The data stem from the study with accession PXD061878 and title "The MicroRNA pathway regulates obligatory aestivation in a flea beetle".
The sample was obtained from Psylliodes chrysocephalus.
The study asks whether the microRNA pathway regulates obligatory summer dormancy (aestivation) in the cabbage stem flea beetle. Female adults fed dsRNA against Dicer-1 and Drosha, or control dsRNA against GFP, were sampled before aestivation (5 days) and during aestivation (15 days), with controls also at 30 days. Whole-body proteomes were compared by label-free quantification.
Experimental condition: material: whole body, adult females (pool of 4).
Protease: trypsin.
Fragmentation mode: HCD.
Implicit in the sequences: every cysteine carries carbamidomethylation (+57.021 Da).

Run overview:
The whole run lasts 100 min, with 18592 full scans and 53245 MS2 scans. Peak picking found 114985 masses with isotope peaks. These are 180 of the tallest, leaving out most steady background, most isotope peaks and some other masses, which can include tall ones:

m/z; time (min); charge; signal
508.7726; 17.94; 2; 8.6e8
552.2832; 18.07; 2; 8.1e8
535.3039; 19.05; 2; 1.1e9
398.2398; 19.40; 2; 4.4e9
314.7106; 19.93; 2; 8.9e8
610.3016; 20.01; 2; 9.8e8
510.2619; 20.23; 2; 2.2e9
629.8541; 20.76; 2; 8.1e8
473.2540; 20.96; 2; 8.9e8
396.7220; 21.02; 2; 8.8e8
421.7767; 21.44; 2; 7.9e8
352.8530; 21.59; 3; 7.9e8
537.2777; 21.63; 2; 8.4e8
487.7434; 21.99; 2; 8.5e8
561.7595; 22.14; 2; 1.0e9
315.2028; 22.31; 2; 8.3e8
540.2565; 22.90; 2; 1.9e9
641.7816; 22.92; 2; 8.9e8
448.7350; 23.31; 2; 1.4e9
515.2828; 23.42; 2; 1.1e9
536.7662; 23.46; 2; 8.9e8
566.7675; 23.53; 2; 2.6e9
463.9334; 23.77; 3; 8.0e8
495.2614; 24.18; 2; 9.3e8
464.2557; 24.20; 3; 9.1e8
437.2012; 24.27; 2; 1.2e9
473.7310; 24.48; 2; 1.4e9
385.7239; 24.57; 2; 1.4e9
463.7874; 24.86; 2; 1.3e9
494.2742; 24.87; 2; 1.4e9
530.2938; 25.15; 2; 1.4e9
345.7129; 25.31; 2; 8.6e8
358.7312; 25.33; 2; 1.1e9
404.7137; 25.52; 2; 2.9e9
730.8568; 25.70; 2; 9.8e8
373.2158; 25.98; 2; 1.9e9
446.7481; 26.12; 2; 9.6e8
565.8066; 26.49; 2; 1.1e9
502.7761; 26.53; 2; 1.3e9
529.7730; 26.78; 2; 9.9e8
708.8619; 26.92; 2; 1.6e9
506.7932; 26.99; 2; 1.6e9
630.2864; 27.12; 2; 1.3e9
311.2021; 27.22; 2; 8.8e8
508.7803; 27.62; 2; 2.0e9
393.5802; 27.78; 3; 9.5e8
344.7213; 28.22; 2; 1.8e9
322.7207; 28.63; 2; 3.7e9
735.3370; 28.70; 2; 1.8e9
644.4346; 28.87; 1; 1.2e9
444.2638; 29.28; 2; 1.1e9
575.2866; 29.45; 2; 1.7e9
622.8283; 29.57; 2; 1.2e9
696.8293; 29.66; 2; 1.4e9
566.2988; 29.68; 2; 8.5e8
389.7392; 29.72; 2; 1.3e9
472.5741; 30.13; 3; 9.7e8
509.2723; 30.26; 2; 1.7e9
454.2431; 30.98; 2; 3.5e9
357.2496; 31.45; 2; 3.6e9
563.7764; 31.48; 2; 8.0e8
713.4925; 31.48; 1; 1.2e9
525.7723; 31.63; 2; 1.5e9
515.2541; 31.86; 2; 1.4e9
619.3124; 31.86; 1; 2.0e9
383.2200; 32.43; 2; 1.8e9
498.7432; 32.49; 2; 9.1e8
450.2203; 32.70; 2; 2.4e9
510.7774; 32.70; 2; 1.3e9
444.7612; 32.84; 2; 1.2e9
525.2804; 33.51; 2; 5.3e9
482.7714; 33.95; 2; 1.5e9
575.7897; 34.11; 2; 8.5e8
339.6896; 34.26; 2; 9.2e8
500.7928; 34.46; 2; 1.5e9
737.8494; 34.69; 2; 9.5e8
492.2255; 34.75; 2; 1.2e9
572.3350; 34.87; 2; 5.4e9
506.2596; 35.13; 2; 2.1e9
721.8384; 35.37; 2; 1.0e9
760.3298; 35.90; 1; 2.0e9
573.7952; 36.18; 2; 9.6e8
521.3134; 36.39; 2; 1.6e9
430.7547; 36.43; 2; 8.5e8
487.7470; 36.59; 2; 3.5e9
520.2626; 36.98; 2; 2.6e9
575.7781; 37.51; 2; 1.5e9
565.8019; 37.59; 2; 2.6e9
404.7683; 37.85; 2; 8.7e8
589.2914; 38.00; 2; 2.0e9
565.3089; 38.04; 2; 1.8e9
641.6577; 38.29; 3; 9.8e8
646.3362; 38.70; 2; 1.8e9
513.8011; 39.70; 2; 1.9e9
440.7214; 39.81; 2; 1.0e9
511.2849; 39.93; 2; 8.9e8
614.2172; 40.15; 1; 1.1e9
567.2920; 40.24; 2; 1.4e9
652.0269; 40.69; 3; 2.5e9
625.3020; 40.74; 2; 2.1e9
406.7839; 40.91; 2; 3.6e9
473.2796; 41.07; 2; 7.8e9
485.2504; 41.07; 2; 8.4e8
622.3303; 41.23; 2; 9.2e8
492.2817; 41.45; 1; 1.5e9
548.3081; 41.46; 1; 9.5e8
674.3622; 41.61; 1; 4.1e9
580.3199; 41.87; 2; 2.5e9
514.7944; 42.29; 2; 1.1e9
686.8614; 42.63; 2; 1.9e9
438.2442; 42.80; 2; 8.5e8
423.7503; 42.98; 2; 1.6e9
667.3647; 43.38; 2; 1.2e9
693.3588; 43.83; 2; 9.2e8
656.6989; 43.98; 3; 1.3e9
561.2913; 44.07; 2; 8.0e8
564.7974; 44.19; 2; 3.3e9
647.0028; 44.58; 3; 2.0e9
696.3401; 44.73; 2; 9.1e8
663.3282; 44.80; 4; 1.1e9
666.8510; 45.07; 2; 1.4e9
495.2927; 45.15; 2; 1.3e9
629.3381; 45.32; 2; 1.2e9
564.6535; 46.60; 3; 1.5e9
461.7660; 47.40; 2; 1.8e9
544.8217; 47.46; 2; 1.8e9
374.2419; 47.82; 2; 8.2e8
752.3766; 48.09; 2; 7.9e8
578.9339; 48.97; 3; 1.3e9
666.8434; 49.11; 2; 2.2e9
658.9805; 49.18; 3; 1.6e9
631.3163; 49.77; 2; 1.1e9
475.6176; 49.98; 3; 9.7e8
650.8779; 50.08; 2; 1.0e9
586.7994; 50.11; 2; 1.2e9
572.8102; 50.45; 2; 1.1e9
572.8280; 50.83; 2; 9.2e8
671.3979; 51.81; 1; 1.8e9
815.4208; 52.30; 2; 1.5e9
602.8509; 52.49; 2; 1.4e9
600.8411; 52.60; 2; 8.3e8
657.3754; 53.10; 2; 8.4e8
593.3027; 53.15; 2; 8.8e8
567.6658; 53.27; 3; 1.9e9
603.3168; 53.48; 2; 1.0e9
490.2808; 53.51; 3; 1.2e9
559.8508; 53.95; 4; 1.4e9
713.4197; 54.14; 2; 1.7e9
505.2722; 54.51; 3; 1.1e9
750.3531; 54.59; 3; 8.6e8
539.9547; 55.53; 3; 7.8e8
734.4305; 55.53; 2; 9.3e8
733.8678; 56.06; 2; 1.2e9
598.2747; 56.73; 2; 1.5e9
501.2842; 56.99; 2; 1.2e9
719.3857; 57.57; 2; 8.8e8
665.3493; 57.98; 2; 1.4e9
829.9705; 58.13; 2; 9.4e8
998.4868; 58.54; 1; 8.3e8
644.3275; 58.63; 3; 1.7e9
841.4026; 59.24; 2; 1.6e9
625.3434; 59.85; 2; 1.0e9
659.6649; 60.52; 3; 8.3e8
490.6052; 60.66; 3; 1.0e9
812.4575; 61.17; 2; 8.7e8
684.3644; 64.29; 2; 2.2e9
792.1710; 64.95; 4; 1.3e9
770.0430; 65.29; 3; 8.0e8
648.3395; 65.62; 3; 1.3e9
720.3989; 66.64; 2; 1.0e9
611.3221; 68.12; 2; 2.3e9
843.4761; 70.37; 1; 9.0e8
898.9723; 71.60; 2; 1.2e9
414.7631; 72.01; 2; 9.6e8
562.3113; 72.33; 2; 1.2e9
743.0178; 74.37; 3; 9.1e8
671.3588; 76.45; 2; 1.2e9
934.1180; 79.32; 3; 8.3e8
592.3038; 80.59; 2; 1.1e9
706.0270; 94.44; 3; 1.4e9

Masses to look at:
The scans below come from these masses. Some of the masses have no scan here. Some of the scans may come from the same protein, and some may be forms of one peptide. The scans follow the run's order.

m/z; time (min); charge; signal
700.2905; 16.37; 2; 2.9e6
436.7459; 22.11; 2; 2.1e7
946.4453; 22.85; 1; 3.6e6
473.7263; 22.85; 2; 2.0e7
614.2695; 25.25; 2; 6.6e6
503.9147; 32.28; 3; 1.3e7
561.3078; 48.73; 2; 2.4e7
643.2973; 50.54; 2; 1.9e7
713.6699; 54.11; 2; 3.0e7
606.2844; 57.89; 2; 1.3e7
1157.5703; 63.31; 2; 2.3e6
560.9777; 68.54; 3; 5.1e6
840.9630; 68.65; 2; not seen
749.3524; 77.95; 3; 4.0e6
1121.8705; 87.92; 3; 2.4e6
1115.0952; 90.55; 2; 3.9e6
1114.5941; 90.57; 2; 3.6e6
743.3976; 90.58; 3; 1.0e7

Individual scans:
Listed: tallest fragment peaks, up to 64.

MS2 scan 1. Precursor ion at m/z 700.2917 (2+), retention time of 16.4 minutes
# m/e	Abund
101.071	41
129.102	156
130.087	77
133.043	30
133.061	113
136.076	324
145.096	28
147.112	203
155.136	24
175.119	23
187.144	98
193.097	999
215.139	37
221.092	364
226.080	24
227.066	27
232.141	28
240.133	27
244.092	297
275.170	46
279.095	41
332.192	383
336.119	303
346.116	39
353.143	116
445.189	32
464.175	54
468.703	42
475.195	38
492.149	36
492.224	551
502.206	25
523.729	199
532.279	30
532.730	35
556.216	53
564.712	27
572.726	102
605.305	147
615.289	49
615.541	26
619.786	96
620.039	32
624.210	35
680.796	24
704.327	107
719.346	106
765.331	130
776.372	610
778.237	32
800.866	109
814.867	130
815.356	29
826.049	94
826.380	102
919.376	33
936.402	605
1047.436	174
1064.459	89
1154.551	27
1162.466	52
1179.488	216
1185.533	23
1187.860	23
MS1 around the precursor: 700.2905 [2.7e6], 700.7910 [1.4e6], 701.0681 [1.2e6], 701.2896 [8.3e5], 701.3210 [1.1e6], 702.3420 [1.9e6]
Call: GYDQCGNICGQK (confident, 99%)
Protein: Choline transporter-like protein (PSYICH_LOCUS8985, A0A9P0CU11)
Peak identities:
mz,ion
193.097,a(2)
776.372,y(7)
936.402,y(8)
492.224,y(4)
332.192,y(3)
221.092,b(2)
136.076,imm Y
336.119,b(3)
244.092,int. DQ
1179.488,y(10)
147.112,y(1)
1047.436,y(9)-NH3
129.102,y(1)-H2O
605.305,y(5)
719.346,y(6)
1064.459,y(9)
130.087,y(1)-NH3
464.175,b(4)
1162.466,y(10)-NH3
275.170,y(2)
468.703,y(8)^2
101.071,imm Q
279.095,int. YD
346.116,int. QCG
475.195,y(4)-NH3
532.730,y(9)^2
624.210,b(5)
919.376,y(8)-NH3
778.237,b(7)-NH3
133.043,imm C(cam)

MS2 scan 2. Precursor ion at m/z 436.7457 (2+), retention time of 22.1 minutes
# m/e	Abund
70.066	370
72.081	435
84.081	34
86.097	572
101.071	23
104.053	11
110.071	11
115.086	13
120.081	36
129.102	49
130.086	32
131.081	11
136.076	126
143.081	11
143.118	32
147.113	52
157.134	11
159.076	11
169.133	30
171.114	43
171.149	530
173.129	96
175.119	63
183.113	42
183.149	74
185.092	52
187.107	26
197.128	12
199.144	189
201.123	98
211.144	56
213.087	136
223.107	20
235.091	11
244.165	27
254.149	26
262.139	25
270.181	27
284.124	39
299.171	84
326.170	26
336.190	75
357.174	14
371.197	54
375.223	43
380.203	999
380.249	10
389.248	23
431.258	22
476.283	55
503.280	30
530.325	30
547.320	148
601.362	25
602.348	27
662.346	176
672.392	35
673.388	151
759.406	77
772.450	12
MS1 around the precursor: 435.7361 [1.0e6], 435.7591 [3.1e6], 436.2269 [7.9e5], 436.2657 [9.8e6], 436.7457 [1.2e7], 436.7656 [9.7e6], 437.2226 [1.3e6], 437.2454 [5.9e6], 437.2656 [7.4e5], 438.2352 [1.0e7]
Call: LPDASTIR (confident, 99%)
Protein: Multiple inositol polyphosphate phosphatase 1 (PSYICH_LOCUS9251, A0A9P0CY99)
Peak identities:
mz,ion
380.203,y(7)^2
86.097,imm L/I
70.066,imm P
662.346,y(6)
547.320,y(5)
213.087,int. PD
759.406,y(7)
183.149,a(2)
175.119,y(1)
211.144,b(2)
476.283,y(4)
371.197,y(7)-H2O^2
185.092,int. PD-CO
284.124,int. PDA
326.170,b(3)
389.248,y(3)
159.076,int. AS
131.081,int. AS-CO

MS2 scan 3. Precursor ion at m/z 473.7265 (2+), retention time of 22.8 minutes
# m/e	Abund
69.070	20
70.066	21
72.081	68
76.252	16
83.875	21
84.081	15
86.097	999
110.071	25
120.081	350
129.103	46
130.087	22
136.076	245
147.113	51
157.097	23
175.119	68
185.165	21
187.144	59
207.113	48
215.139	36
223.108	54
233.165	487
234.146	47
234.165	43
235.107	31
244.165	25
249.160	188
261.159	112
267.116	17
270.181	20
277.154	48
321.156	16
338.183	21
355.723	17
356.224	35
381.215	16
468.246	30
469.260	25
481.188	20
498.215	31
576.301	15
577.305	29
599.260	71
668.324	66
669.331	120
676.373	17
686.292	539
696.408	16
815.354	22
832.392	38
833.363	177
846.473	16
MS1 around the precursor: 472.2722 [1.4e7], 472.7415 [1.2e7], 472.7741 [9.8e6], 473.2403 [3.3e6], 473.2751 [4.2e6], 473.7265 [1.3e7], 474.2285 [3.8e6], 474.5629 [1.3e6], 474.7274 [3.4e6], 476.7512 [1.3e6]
Call: IFSTCYR (confident, 99%)
Protein: Choline transporter-like protein (PSYICH_LOCUS8985, A0A9P0CU11)
Peak identities:
mz,ion
86.097,imm L/I
686.292,y(5)
233.165,a(2)
120.081,imm F
136.076,imm Y
833.363,y(6)
261.159,b(2)
599.260,y(4)
175.119,y(1)
207.113,int. FS-CO
235.107,int. FS
498.215,y(3)
815.354,y(6)-H2O
338.183,y(2)
481.188,y(3)-NH3
321.156,y(2)-NH3

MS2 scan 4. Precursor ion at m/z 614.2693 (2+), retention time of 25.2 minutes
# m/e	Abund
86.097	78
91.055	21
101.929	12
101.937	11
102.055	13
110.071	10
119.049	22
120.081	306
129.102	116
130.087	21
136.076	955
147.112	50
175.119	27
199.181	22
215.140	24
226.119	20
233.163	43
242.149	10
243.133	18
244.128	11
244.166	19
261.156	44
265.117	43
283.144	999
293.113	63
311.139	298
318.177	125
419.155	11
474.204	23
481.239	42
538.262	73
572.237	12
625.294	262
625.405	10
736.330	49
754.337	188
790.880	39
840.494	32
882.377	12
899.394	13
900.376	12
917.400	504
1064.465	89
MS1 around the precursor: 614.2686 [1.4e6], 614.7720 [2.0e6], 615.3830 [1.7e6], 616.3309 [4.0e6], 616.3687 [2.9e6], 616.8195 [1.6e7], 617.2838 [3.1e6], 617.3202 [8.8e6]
Call: YFYESGYGNK (confident, 99%)
Protein: Multiple inositol polyphosphate phosphatase 1 (PSYICH_LOCUS9251, A0A9P0CY99)
Peak identities:
mz,ion
283.144,a(2)
136.076,imm Y
917.400,y(8)
120.081,imm F
311.139,b(2)
625.294,y(6)
754.337,y(7)
318.177,y(3)
129.102,y(1)-H2O
1064.465,y(9)
538.262,y(5)
293.113,int. YE
147.112,y(1)
736.330,y(7)-H2O
261.156,y(2)
265.117,int. YE-CO
481.239,y(4)
474.204,b(3)
130.087,y(1)-NH3
102.055,imm E
899.394,y(8)-H2O
900.376,y(8)-NH3
244.128,y(2)-NH3

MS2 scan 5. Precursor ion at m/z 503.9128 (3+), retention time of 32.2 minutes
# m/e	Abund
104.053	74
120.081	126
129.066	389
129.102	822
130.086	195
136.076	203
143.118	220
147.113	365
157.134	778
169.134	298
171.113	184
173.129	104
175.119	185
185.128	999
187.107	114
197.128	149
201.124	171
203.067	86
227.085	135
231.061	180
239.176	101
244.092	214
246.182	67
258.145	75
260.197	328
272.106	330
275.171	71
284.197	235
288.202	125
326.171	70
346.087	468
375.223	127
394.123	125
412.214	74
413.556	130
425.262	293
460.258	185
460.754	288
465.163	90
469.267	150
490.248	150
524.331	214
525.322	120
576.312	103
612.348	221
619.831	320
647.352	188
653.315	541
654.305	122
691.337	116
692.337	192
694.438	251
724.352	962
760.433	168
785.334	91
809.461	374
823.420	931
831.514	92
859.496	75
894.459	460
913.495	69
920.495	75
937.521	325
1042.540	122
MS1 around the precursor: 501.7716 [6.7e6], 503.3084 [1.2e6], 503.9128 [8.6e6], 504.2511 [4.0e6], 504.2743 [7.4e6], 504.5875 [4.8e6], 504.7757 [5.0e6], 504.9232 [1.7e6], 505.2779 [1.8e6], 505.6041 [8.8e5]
Call: GADDDVQDGLVHIR (confident, 99%)
Protein: Eukaryotic translation initiation factor eIF1 (PSYICH_LOCUS6184, A0A9P0CSK4)
Peak identities:
mz,ion
346.087,int. DDD
129.066,b(2)
809.461,y(7)
937.521,y(8)
425.262,y(3)
460.754,y(8)-NH3^2
694.438,y(6)
244.092,b(3)
524.331,y(4)
460.258,y(8)-H2O^2
175.119,y(1)
469.267,y(8)^2
288.202,y(2)
691.337,y(12)^2
576.312,y(10)^2
920.495,y(8)-NH3

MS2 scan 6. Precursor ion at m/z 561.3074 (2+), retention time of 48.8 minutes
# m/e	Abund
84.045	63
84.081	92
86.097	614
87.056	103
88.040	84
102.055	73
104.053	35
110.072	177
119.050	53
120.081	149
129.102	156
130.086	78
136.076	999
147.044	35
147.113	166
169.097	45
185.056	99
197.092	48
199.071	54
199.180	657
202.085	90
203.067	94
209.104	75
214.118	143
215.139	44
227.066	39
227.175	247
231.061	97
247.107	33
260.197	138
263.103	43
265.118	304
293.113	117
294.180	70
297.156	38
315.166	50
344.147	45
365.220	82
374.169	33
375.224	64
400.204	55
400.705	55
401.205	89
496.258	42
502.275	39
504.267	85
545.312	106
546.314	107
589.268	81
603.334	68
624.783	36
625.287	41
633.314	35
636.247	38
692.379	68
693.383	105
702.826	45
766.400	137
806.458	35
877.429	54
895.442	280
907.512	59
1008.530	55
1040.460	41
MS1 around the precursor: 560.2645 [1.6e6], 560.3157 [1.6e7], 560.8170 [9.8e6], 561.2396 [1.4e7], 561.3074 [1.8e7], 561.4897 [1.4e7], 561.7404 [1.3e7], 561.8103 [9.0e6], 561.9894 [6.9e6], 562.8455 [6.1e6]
Call: LLEYVEDLK (confident, 99%)
Protein: Multiple inositol polyphosphate phosphatase 1 (PSYICH_LOCUS9251, A0A9P0CY99)
Peak identities:
mz,ion
136.076,imm Y
199.180,a(2)
86.097,imm L/I
265.118,int. EY-CO
895.442,y(7)
227.175,b(2)
147.113,y(1)
129.102,y(1)-H2O
260.197,y(2)
766.400,y(6)
293.113,int. EY
84.081,imm K-NH3
504.267,y(4)
88.040,imm D
130.086,y(1)-NH3
102.055,imm E
603.334,y(5)
375.224,y(3)
84.045,imm E-H2O
1008.530,y(8)
877.429,y(7)-H2O
344.147,int. VED
496.258,y(8)-NH3^2

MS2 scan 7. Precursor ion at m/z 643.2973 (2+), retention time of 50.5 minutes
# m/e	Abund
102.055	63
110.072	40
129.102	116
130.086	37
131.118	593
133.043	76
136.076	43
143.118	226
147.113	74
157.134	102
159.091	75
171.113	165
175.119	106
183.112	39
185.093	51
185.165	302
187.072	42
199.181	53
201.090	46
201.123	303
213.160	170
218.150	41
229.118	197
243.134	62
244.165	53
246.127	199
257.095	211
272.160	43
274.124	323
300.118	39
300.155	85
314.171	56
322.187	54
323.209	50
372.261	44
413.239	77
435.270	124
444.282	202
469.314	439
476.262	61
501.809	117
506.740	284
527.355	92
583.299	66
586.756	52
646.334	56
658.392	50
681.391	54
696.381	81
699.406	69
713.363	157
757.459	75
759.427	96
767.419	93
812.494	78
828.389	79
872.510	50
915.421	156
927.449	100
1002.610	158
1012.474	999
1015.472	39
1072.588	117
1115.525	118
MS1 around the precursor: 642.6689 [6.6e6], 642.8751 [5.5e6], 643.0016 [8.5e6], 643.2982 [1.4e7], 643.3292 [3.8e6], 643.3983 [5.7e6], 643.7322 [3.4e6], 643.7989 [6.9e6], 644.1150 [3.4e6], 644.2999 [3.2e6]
Call: LCPSDYDLFR (confident, 99%)
Protein: Multiple inositol polyphosphate phosphatase 1 (PSYICH_LOCUS9251, A0A9P0CY99)
Peak identities:
mz,ion
1012.474,y(8)
274.124,b(2)
506.740,y(8)^2
246.127,a(2)
713.363,y(5)
915.421,y(7)
435.270,y(3)
175.119,y(1)
828.389,y(6)
133.043,imm C(cam)
322.187,y(2)
586.756,y(9)^2
136.076,imm Y
300.118,int. PSD
Further peaks fit a co-eluting peptide: IVAEILSDPSLK [z=2] - y(1) 147.113, b(2) 213.160, b(4) 413.239, y(4) 444.282, y(7) 759.427, y(8) 872.510, y(10) 1072.588

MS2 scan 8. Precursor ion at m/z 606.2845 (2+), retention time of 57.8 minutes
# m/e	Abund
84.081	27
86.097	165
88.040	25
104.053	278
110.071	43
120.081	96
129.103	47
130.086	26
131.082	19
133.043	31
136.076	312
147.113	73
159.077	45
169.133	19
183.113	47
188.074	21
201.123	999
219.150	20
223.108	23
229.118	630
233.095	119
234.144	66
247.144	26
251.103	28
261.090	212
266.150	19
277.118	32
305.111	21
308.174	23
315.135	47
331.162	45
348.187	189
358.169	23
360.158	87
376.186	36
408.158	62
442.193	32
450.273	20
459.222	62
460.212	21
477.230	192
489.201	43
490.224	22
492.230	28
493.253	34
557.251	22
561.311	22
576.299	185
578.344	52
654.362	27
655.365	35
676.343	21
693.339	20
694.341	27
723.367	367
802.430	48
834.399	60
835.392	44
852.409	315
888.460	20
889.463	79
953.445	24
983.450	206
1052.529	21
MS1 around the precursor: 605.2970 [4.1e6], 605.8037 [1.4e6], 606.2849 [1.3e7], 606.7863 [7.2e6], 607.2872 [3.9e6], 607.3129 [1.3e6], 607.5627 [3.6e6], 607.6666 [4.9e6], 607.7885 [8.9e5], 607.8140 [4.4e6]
Call: DLMEFVENSK (confident, 99%)
Protein: Choline transporter-like protein (PSYICH_LOCUS8985, A0A9P0CU11)
Peak identities:
mz,ion
201.123,a(2)
229.118,b(2)
723.367,y(6)
852.409,y(7)
104.053,imm M
261.090,int. ME
983.450,y(8)
477.230,y(4)
348.187,y(3)
576.299,y(5)
86.097,imm L/I
233.095,int. ME-CO
120.081,imm F
360.158,b(3)
147.113,y(1)
234.144,y(2)
459.222,y(4)-H2O
408.158,int. MEF
834.399,y(7)-H2O
129.103,y(1)-H2O
331.162,y(3)-NH3
489.201,b(4)
376.186,int. EFV
277.118,int. EF
492.230,y(8)^2
84.081,imm K-NH3
247.144,int. FV
130.086,y(1)-NH3
88.040,a(1)
219.150,int. FV-CO

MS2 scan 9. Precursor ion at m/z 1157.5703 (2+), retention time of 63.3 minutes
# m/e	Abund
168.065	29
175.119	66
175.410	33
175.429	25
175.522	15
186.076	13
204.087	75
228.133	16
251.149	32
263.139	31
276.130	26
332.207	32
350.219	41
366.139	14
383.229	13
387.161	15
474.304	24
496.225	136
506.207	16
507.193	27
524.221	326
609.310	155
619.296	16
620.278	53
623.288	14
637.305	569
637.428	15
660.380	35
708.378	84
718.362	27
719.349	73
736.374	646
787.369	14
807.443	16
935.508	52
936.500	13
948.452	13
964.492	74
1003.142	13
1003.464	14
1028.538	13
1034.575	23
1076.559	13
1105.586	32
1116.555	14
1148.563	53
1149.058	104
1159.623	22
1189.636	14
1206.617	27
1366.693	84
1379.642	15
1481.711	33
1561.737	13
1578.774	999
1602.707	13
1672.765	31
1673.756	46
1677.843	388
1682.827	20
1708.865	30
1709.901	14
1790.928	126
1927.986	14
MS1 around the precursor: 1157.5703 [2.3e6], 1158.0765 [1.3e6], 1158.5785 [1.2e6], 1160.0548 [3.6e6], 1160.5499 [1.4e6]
Call: SGNQHIVPDCTAVQFWSLVR (confident, 99%)
Protein: Multiple inositol polyphosphate phosphatase 1 (PSYICH_LOCUS9251, A0A9P0CY99)
Peak identities:
mz,ion
1578.774,y(13)
736.374,b(7)
637.305,b(6)
1677.843,y(14)
524.221,b(5)
609.310,a(6)
496.225,a(5)
1790.928,y(15)
1149.058,parent-NH3^2
708.378,a(7)
1366.693,y(11)
964.492,y(16)^2
719.349,b(7)-NH3
175.119,y(1)
620.278,b(6)-NH3
1148.563,parent-H2O^2
935.508,y(7)
350.219,int. HIV
660.380,y(5)
1481.711,y(12)
251.149,int. HI
507.193,b(5)-NH3
718.362,b(7)-H2O
474.304,y(4)
1034.575,y(8)
619.296,b(6)-H2O
506.207,b(5)-H2O
228.133,int. VQ
1379.642,b(13)
387.161,b(4)
1927.986,y(16)
1189.636,y(10)-NH3
948.452,b(9)
1561.737,y(13)-NH3

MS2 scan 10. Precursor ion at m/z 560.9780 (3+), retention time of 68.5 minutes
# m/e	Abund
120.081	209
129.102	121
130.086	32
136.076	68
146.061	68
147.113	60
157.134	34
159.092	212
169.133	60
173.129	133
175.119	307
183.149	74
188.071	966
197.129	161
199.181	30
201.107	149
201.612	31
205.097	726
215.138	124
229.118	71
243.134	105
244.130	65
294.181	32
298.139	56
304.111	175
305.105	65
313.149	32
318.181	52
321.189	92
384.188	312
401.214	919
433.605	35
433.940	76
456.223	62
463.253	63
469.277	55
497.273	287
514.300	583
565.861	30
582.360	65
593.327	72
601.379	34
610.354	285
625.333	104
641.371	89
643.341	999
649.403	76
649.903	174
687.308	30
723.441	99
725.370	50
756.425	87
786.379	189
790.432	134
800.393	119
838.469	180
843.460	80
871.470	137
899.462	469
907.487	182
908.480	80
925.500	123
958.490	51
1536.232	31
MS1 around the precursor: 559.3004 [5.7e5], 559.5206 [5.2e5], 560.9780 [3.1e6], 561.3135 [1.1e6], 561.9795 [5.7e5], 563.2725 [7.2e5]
Call: LPTNALLDSIEIPER (probable, 95%)
Protein: Choline transporter-like protein (PSYICH_LOCUS8985, A0A9P0CU11)
Peak identities:
mz,ion
643.341,y(5)
401.214,y(3)
514.300,y(4)
384.188,y(3)-NH3
175.119,y(1)
497.273,b(5)
610.354,b(6)
907.487,b(9)-H2O
838.469,b(8)
215.138,int. IE-CO
925.500,b(9)
243.134,int. IE
625.333,y(5)-H2O
723.441,b(7)
756.425,y(6)
843.460,y(7)
908.480,b(9)-NH3
183.149,a(2)
593.327,b(6)-NH3
229.118,int. LD
582.360,a(6)
469.277,a(5)
958.490,y(8)
294.181,b(3)-H2O
313.149,int. PTN

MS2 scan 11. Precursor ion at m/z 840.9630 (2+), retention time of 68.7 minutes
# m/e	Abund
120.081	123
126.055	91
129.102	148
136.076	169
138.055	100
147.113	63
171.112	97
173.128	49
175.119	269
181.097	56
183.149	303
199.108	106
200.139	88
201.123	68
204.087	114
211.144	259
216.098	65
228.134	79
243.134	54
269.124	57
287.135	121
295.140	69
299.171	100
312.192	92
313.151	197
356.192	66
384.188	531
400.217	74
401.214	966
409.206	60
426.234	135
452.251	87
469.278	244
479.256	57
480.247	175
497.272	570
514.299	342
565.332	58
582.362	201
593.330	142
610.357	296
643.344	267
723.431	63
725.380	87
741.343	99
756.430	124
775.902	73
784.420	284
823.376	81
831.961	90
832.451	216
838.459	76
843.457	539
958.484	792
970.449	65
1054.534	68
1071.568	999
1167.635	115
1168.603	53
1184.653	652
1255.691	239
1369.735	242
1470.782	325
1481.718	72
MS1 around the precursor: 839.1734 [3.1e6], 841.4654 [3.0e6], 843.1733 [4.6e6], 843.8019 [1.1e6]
Same neutral mass as scan 10, in a different charge state and at about the same time. Recurring here: scan 10's b(6), y(1), y(3), y(4), y(5), y(6), y(7) and y(8).
Call: LPTNALLDSIEIPER (confident, 99%)
Protein: Choline transporter-like protein (PSYICH_LOCUS8985, A0A9P0CU11)
Peak identities:
mz,ion
1071.568,y(9)
401.214,y(3)
958.484,y(8)
1184.653,y(10)
497.272,b(5)
843.457,y(7)
384.188,y(3)-NH3
514.299,y(4)
1470.782,y(13)
183.149,a(2)
610.357,b(6)
784.420,y(14)^2
175.119,y(1)
643.344,y(5)
211.144,b(2)
469.278,a(5)
1369.735,y(12)
1255.691,y(11)
832.451,parent-NH3^2
582.362,a(6)
313.151,int. PTN
480.247,b(5)-NH3
593.330,b(6)-NH3
426.234,b(4)
756.430,y(6)
287.135,y(2)-NH3
1167.635,b(11)
199.108,int. PT
299.171,int. NAL
171.112,int. PT-CO
312.192,b(3)
831.961,parent-H2O^2
400.217,int. TNAL
775.902,y(14)-NH3^2
295.140,int. PTN-H2O
1054.534,y(9)-NH3
201.123,int. SI
216.098,int. TN
409.206,b(4)-NH3
479.256,b(5)-H2O
181.097,int. PT-H2O
243.134,int. IE
173.128,int. SI-CO

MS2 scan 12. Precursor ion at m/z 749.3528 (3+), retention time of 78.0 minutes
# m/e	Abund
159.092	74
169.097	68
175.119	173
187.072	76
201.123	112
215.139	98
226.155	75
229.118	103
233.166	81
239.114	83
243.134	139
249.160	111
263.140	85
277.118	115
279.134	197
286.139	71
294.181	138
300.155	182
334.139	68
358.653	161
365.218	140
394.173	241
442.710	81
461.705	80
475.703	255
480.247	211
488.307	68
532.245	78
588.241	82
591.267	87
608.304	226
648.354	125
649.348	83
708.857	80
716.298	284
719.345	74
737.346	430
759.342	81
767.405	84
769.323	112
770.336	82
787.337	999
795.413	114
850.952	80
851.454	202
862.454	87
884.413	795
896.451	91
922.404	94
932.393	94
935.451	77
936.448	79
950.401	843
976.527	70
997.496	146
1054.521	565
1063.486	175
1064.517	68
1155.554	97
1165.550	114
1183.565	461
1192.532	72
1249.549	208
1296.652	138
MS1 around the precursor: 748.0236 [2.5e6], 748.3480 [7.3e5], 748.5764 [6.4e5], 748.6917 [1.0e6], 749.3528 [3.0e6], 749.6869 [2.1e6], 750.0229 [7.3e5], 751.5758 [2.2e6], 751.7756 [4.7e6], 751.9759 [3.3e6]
Call: THDSFQAYIEGLFEQDAFK (confident, 99%)
Protein: Multiple inositol polyphosphate phosphatase 1 (PSYICH_LOCUS9251, A0A9P0CY99)
Peak identities:
mz,ion
787.337,b(7)
950.401,b(8)
884.413,y(7)
1054.521,y(9)
1183.565,y(10)
737.346,y(6)
716.298,b(6)
475.703,b(8)^2
394.173,b(7)^2
608.304,y(5)
480.247,y(4)
1249.549,b(11)
300.155,int. IEG
1063.486,b(9)
358.653,b(6)^2
997.496,y(8)
365.218,y(3)
243.134,int. IE
294.181,y(2)
1296.652,y(11)
277.118,int. FE
1165.550,y(10)-H2O
769.323,b(7)-H2O
215.139,int. IE-CO
922.404,a(8)
932.393,b(8)-H2O
239.114,b(2)
588.241,b(5)
759.342,a(7)
442.710,y(7)^2
532.245,b(9)^2
187.072,int. EG
1192.532,b(10)
334.139,int. DAF

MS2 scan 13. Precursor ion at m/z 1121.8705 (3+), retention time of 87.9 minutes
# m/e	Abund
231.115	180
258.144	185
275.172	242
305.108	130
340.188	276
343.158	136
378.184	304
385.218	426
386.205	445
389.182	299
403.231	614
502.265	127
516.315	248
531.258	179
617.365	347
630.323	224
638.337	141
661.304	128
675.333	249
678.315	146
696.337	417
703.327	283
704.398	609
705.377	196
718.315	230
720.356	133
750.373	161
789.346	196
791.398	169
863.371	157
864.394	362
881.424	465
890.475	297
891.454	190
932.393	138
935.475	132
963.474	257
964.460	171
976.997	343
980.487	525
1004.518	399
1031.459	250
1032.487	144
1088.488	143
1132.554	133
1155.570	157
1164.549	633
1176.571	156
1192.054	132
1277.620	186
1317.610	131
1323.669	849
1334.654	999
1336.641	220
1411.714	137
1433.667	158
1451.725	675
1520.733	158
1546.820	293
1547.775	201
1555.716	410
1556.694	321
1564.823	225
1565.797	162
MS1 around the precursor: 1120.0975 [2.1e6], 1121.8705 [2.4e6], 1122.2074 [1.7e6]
Call: VMFFLNEVPIEFTDCSVGLCNWSTIQQK at M+1 (confident, 99%)
Protein: Multiple inositol polyphosphate phosphatase 1 (PSYICH_LOCUS9251, A0A9P0CY99)
Peak identities:
mz,ion
1334.654,y(11)
1164.549,y(9)
403.231,y(3)
704.398,y(6)
980.487,b(8)
881.424,b(7)
386.205,y(3)-NH3
385.218,y(3)-H2O
1004.518,y(8)
864.394,b(7)-NH3
617.365,y(5)
378.184,b(3)
890.475,y(7)
703.327,int. PIEFTD
340.188,int. PIE
963.474,b(8)-NH3
516.315,y(4)
275.172,y(2)
630.323,y(10)-H2O^2
1277.620,y(10)
258.144,y(2)-NH3
231.115,b(2)
638.337,b(5)
1192.054,y(20)^2

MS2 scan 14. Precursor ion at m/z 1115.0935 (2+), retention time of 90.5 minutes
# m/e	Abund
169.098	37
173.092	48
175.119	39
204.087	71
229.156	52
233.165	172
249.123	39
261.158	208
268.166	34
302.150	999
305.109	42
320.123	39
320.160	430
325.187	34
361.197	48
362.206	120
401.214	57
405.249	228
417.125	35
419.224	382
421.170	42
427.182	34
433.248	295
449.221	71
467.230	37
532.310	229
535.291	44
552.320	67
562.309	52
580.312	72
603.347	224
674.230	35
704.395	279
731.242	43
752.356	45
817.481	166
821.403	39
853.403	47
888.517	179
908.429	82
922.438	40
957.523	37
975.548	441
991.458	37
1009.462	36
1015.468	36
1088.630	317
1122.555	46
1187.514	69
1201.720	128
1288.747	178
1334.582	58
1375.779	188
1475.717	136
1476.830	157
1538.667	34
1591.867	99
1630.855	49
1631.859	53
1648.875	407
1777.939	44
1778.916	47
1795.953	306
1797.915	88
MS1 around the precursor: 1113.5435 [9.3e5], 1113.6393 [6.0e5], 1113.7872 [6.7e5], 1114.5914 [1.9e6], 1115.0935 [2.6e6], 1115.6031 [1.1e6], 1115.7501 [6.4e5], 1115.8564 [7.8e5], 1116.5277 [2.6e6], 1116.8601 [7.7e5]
Call: ATFIFGDTSSLLSALTALGTNK at M+1 (confident, 99%)
Protein: Multiple inositol polyphosphate phosphatase 1 (PSYICH_LOCUS9251, A0A9P0CY99)
Peak identities:
mz,ion
302.150,b(3)-H2O
975.548,y(10)
320.160,b(3)
1648.875,y(17)
419.224,y(4)
1088.630,y(11)
1795.953,y(18)
433.248,b(4)
704.395,y(7)
532.310,y(5)
405.249,a(4)
603.347,y(6)
261.158,y(2)
1375.779,y(14)
888.517,y(9)
1288.747,y(13)
817.481,y(8)
1476.830,y(15)
1201.720,y(12)
362.206,y(3)
1591.867,y(16)
580.312,b(5)
552.320,a(5)
401.214,y(4)-H2O
1631.859,y(17)-NH3
562.309,b(5)-H2O
1630.855,y(17)-H2O
173.092,b(2)
1778.916,y(18)-NH3
853.403,b(8)
1122.555,b(11)-H2O
752.356,b(7)
1777.939,y(18)-H2O
421.170,int. FGDT
922.438,b(9)-H2O
249.123,int. TF
320.123,int. FGD
1009.462,b(10)-H2O

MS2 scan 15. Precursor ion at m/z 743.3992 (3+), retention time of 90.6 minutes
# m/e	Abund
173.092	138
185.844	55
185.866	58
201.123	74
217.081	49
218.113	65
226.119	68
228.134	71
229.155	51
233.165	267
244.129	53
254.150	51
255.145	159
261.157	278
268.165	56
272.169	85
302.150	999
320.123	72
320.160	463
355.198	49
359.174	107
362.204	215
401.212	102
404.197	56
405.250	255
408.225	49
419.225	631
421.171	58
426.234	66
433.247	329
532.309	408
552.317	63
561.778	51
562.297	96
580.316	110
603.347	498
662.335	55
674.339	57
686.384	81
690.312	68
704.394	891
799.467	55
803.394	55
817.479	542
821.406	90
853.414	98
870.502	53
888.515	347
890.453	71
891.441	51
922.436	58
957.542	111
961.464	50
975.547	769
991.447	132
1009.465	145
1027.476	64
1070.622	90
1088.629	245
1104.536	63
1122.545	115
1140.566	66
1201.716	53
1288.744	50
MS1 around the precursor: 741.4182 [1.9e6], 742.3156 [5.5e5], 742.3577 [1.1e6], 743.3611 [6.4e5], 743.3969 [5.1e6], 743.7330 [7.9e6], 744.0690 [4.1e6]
Call: ATFIFGDTSSLLSALTALGTNK (confident, 99%)
Protein: Multiple inositol polyphosphate phosphatase 1 (PSYICH_LOCUS9251, A0A9P0CY99)
Peak identities:
mz,ion
302.150,b(3)-H2O
704.394,y(7)
975.547,y(10)
419.225,y(4)
817.479,y(8)
603.347,y(6)
320.160,b(3)
532.309,y(5)
888.515,y(9)
433.247,b(4)
261.157,y(2)
405.250,a(4)
1088.629,y(11)
362.204,y(3)
1009.465,b(10)-H2O
173.092,b(2)
1122.545,b(11)-H2O
957.542,y(10)-H2O
580.316,b(5)
401.212,y(4)-H2O
853.414,b(8)
562.297,b(5)-H2O
1070.622,y(11)-H2O
686.384,y(7)-H2O
201.123,int. SL
320.123,int. FGD
1140.566,b(11)
1027.476,b(10)
552.317,a(5)
421.171,int. FGDT
922.436,b(9)-H2O
799.467,y(8)-H2O
870.502,y(9)-H2O
1201.716,y(12)
244.129,y(2)-NH3
1288.744,y(13)
408.225,int. FIF
217.081,int. DT

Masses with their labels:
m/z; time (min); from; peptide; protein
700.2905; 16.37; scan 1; GYDQCGNICGQK; Choline transporter-like protein (A0A9P0CU11)
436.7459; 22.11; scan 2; LPDASTIR; Multiple inositol polyphosphate phosphatase 1 (A0A9P0CY99)
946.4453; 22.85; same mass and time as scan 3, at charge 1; IFSTCYR; Choline transporter-like protein (A0A9P0CU11)
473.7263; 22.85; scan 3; IFSTCYR; Choline transporter-like protein (A0A9P0CU11)
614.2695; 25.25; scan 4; YFYESGYGNK; Multiple inositol polyphosphate phosphatase 1 (A0A9P0CY99)
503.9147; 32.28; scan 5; GADDDVQDGLVHIR; Eukaryotic translation initiation factor eIF1 (A0A9P0CSK4)
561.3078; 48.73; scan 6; LLEYVEDLK; Multiple inositol polyphosphate phosphatase 1 (A0A9P0CY99)
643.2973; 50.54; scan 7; LCPSDYDLFR; Multiple inositol polyphosphate phosphatase 1 (A0A9P0CY99)
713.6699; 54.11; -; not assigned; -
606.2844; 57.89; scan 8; DLMEFVENSK; Choline transporter-like protein (A0A9P0CU11)
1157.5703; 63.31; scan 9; SGNQHIVPDCTAVQFWSLVR; Multiple inositol polyphosphate phosphatase 1 (A0A9P0CY99)
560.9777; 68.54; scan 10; LPTNALLDSIEIPER; Choline transporter-like protein (A0A9P0CU11)
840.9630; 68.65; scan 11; LPTNALLDSIEIPER; Choline transporter-like protein (A0A9P0CU11)
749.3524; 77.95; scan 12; THDSFQAYIEGLFEQDAFK; Multiple inositol polyphosphate phosphatase 1 (A0A9P0CY99)
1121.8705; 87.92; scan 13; VMFFLNEVPIEFTDCSVGLCNWSTIQQK at M+1; Multiple inositol polyphosphate phosphatase 1 (A0A9P0CY99)
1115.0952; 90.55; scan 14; ATFIFGDTSSLLSALTALGTNK at M+1; Multiple inositol polyphosphate phosphatase 1 (A0A9P0CY99)
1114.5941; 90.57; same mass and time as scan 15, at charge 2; ATFIFGDTSSLLSALTALGTNK; Multiple inositol polyphosphate phosphatase 1 (A0A9P0CY99)
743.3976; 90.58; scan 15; ATFIFGDTSSLLSALTALGTNK; Multiple inositol polyphosphate phosphatase 1 (A0A9P0CY99)

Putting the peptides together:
- Scans 1, 3, 8, 10 and 11: 4 peptides of Choline transporter-like protein (PSYICH_LOCUS8985, A0A9P0CU11). These scans cover residues 20-34, 74-85, 138-144 and 582-591 of its 598 residues.
- Scans 2, 4, 6, 7, 9, 12, 13, 14 and 15: 8 peptides of Multiple inositol polyphosphate phosphatase 1 (PSYICH_LOCUS9251, A0A9P0CY99). These scans cover residues 231-250, 255-262, 290-299, 356-374, 482-500, 530-551 and 596-623 of its 664 residues.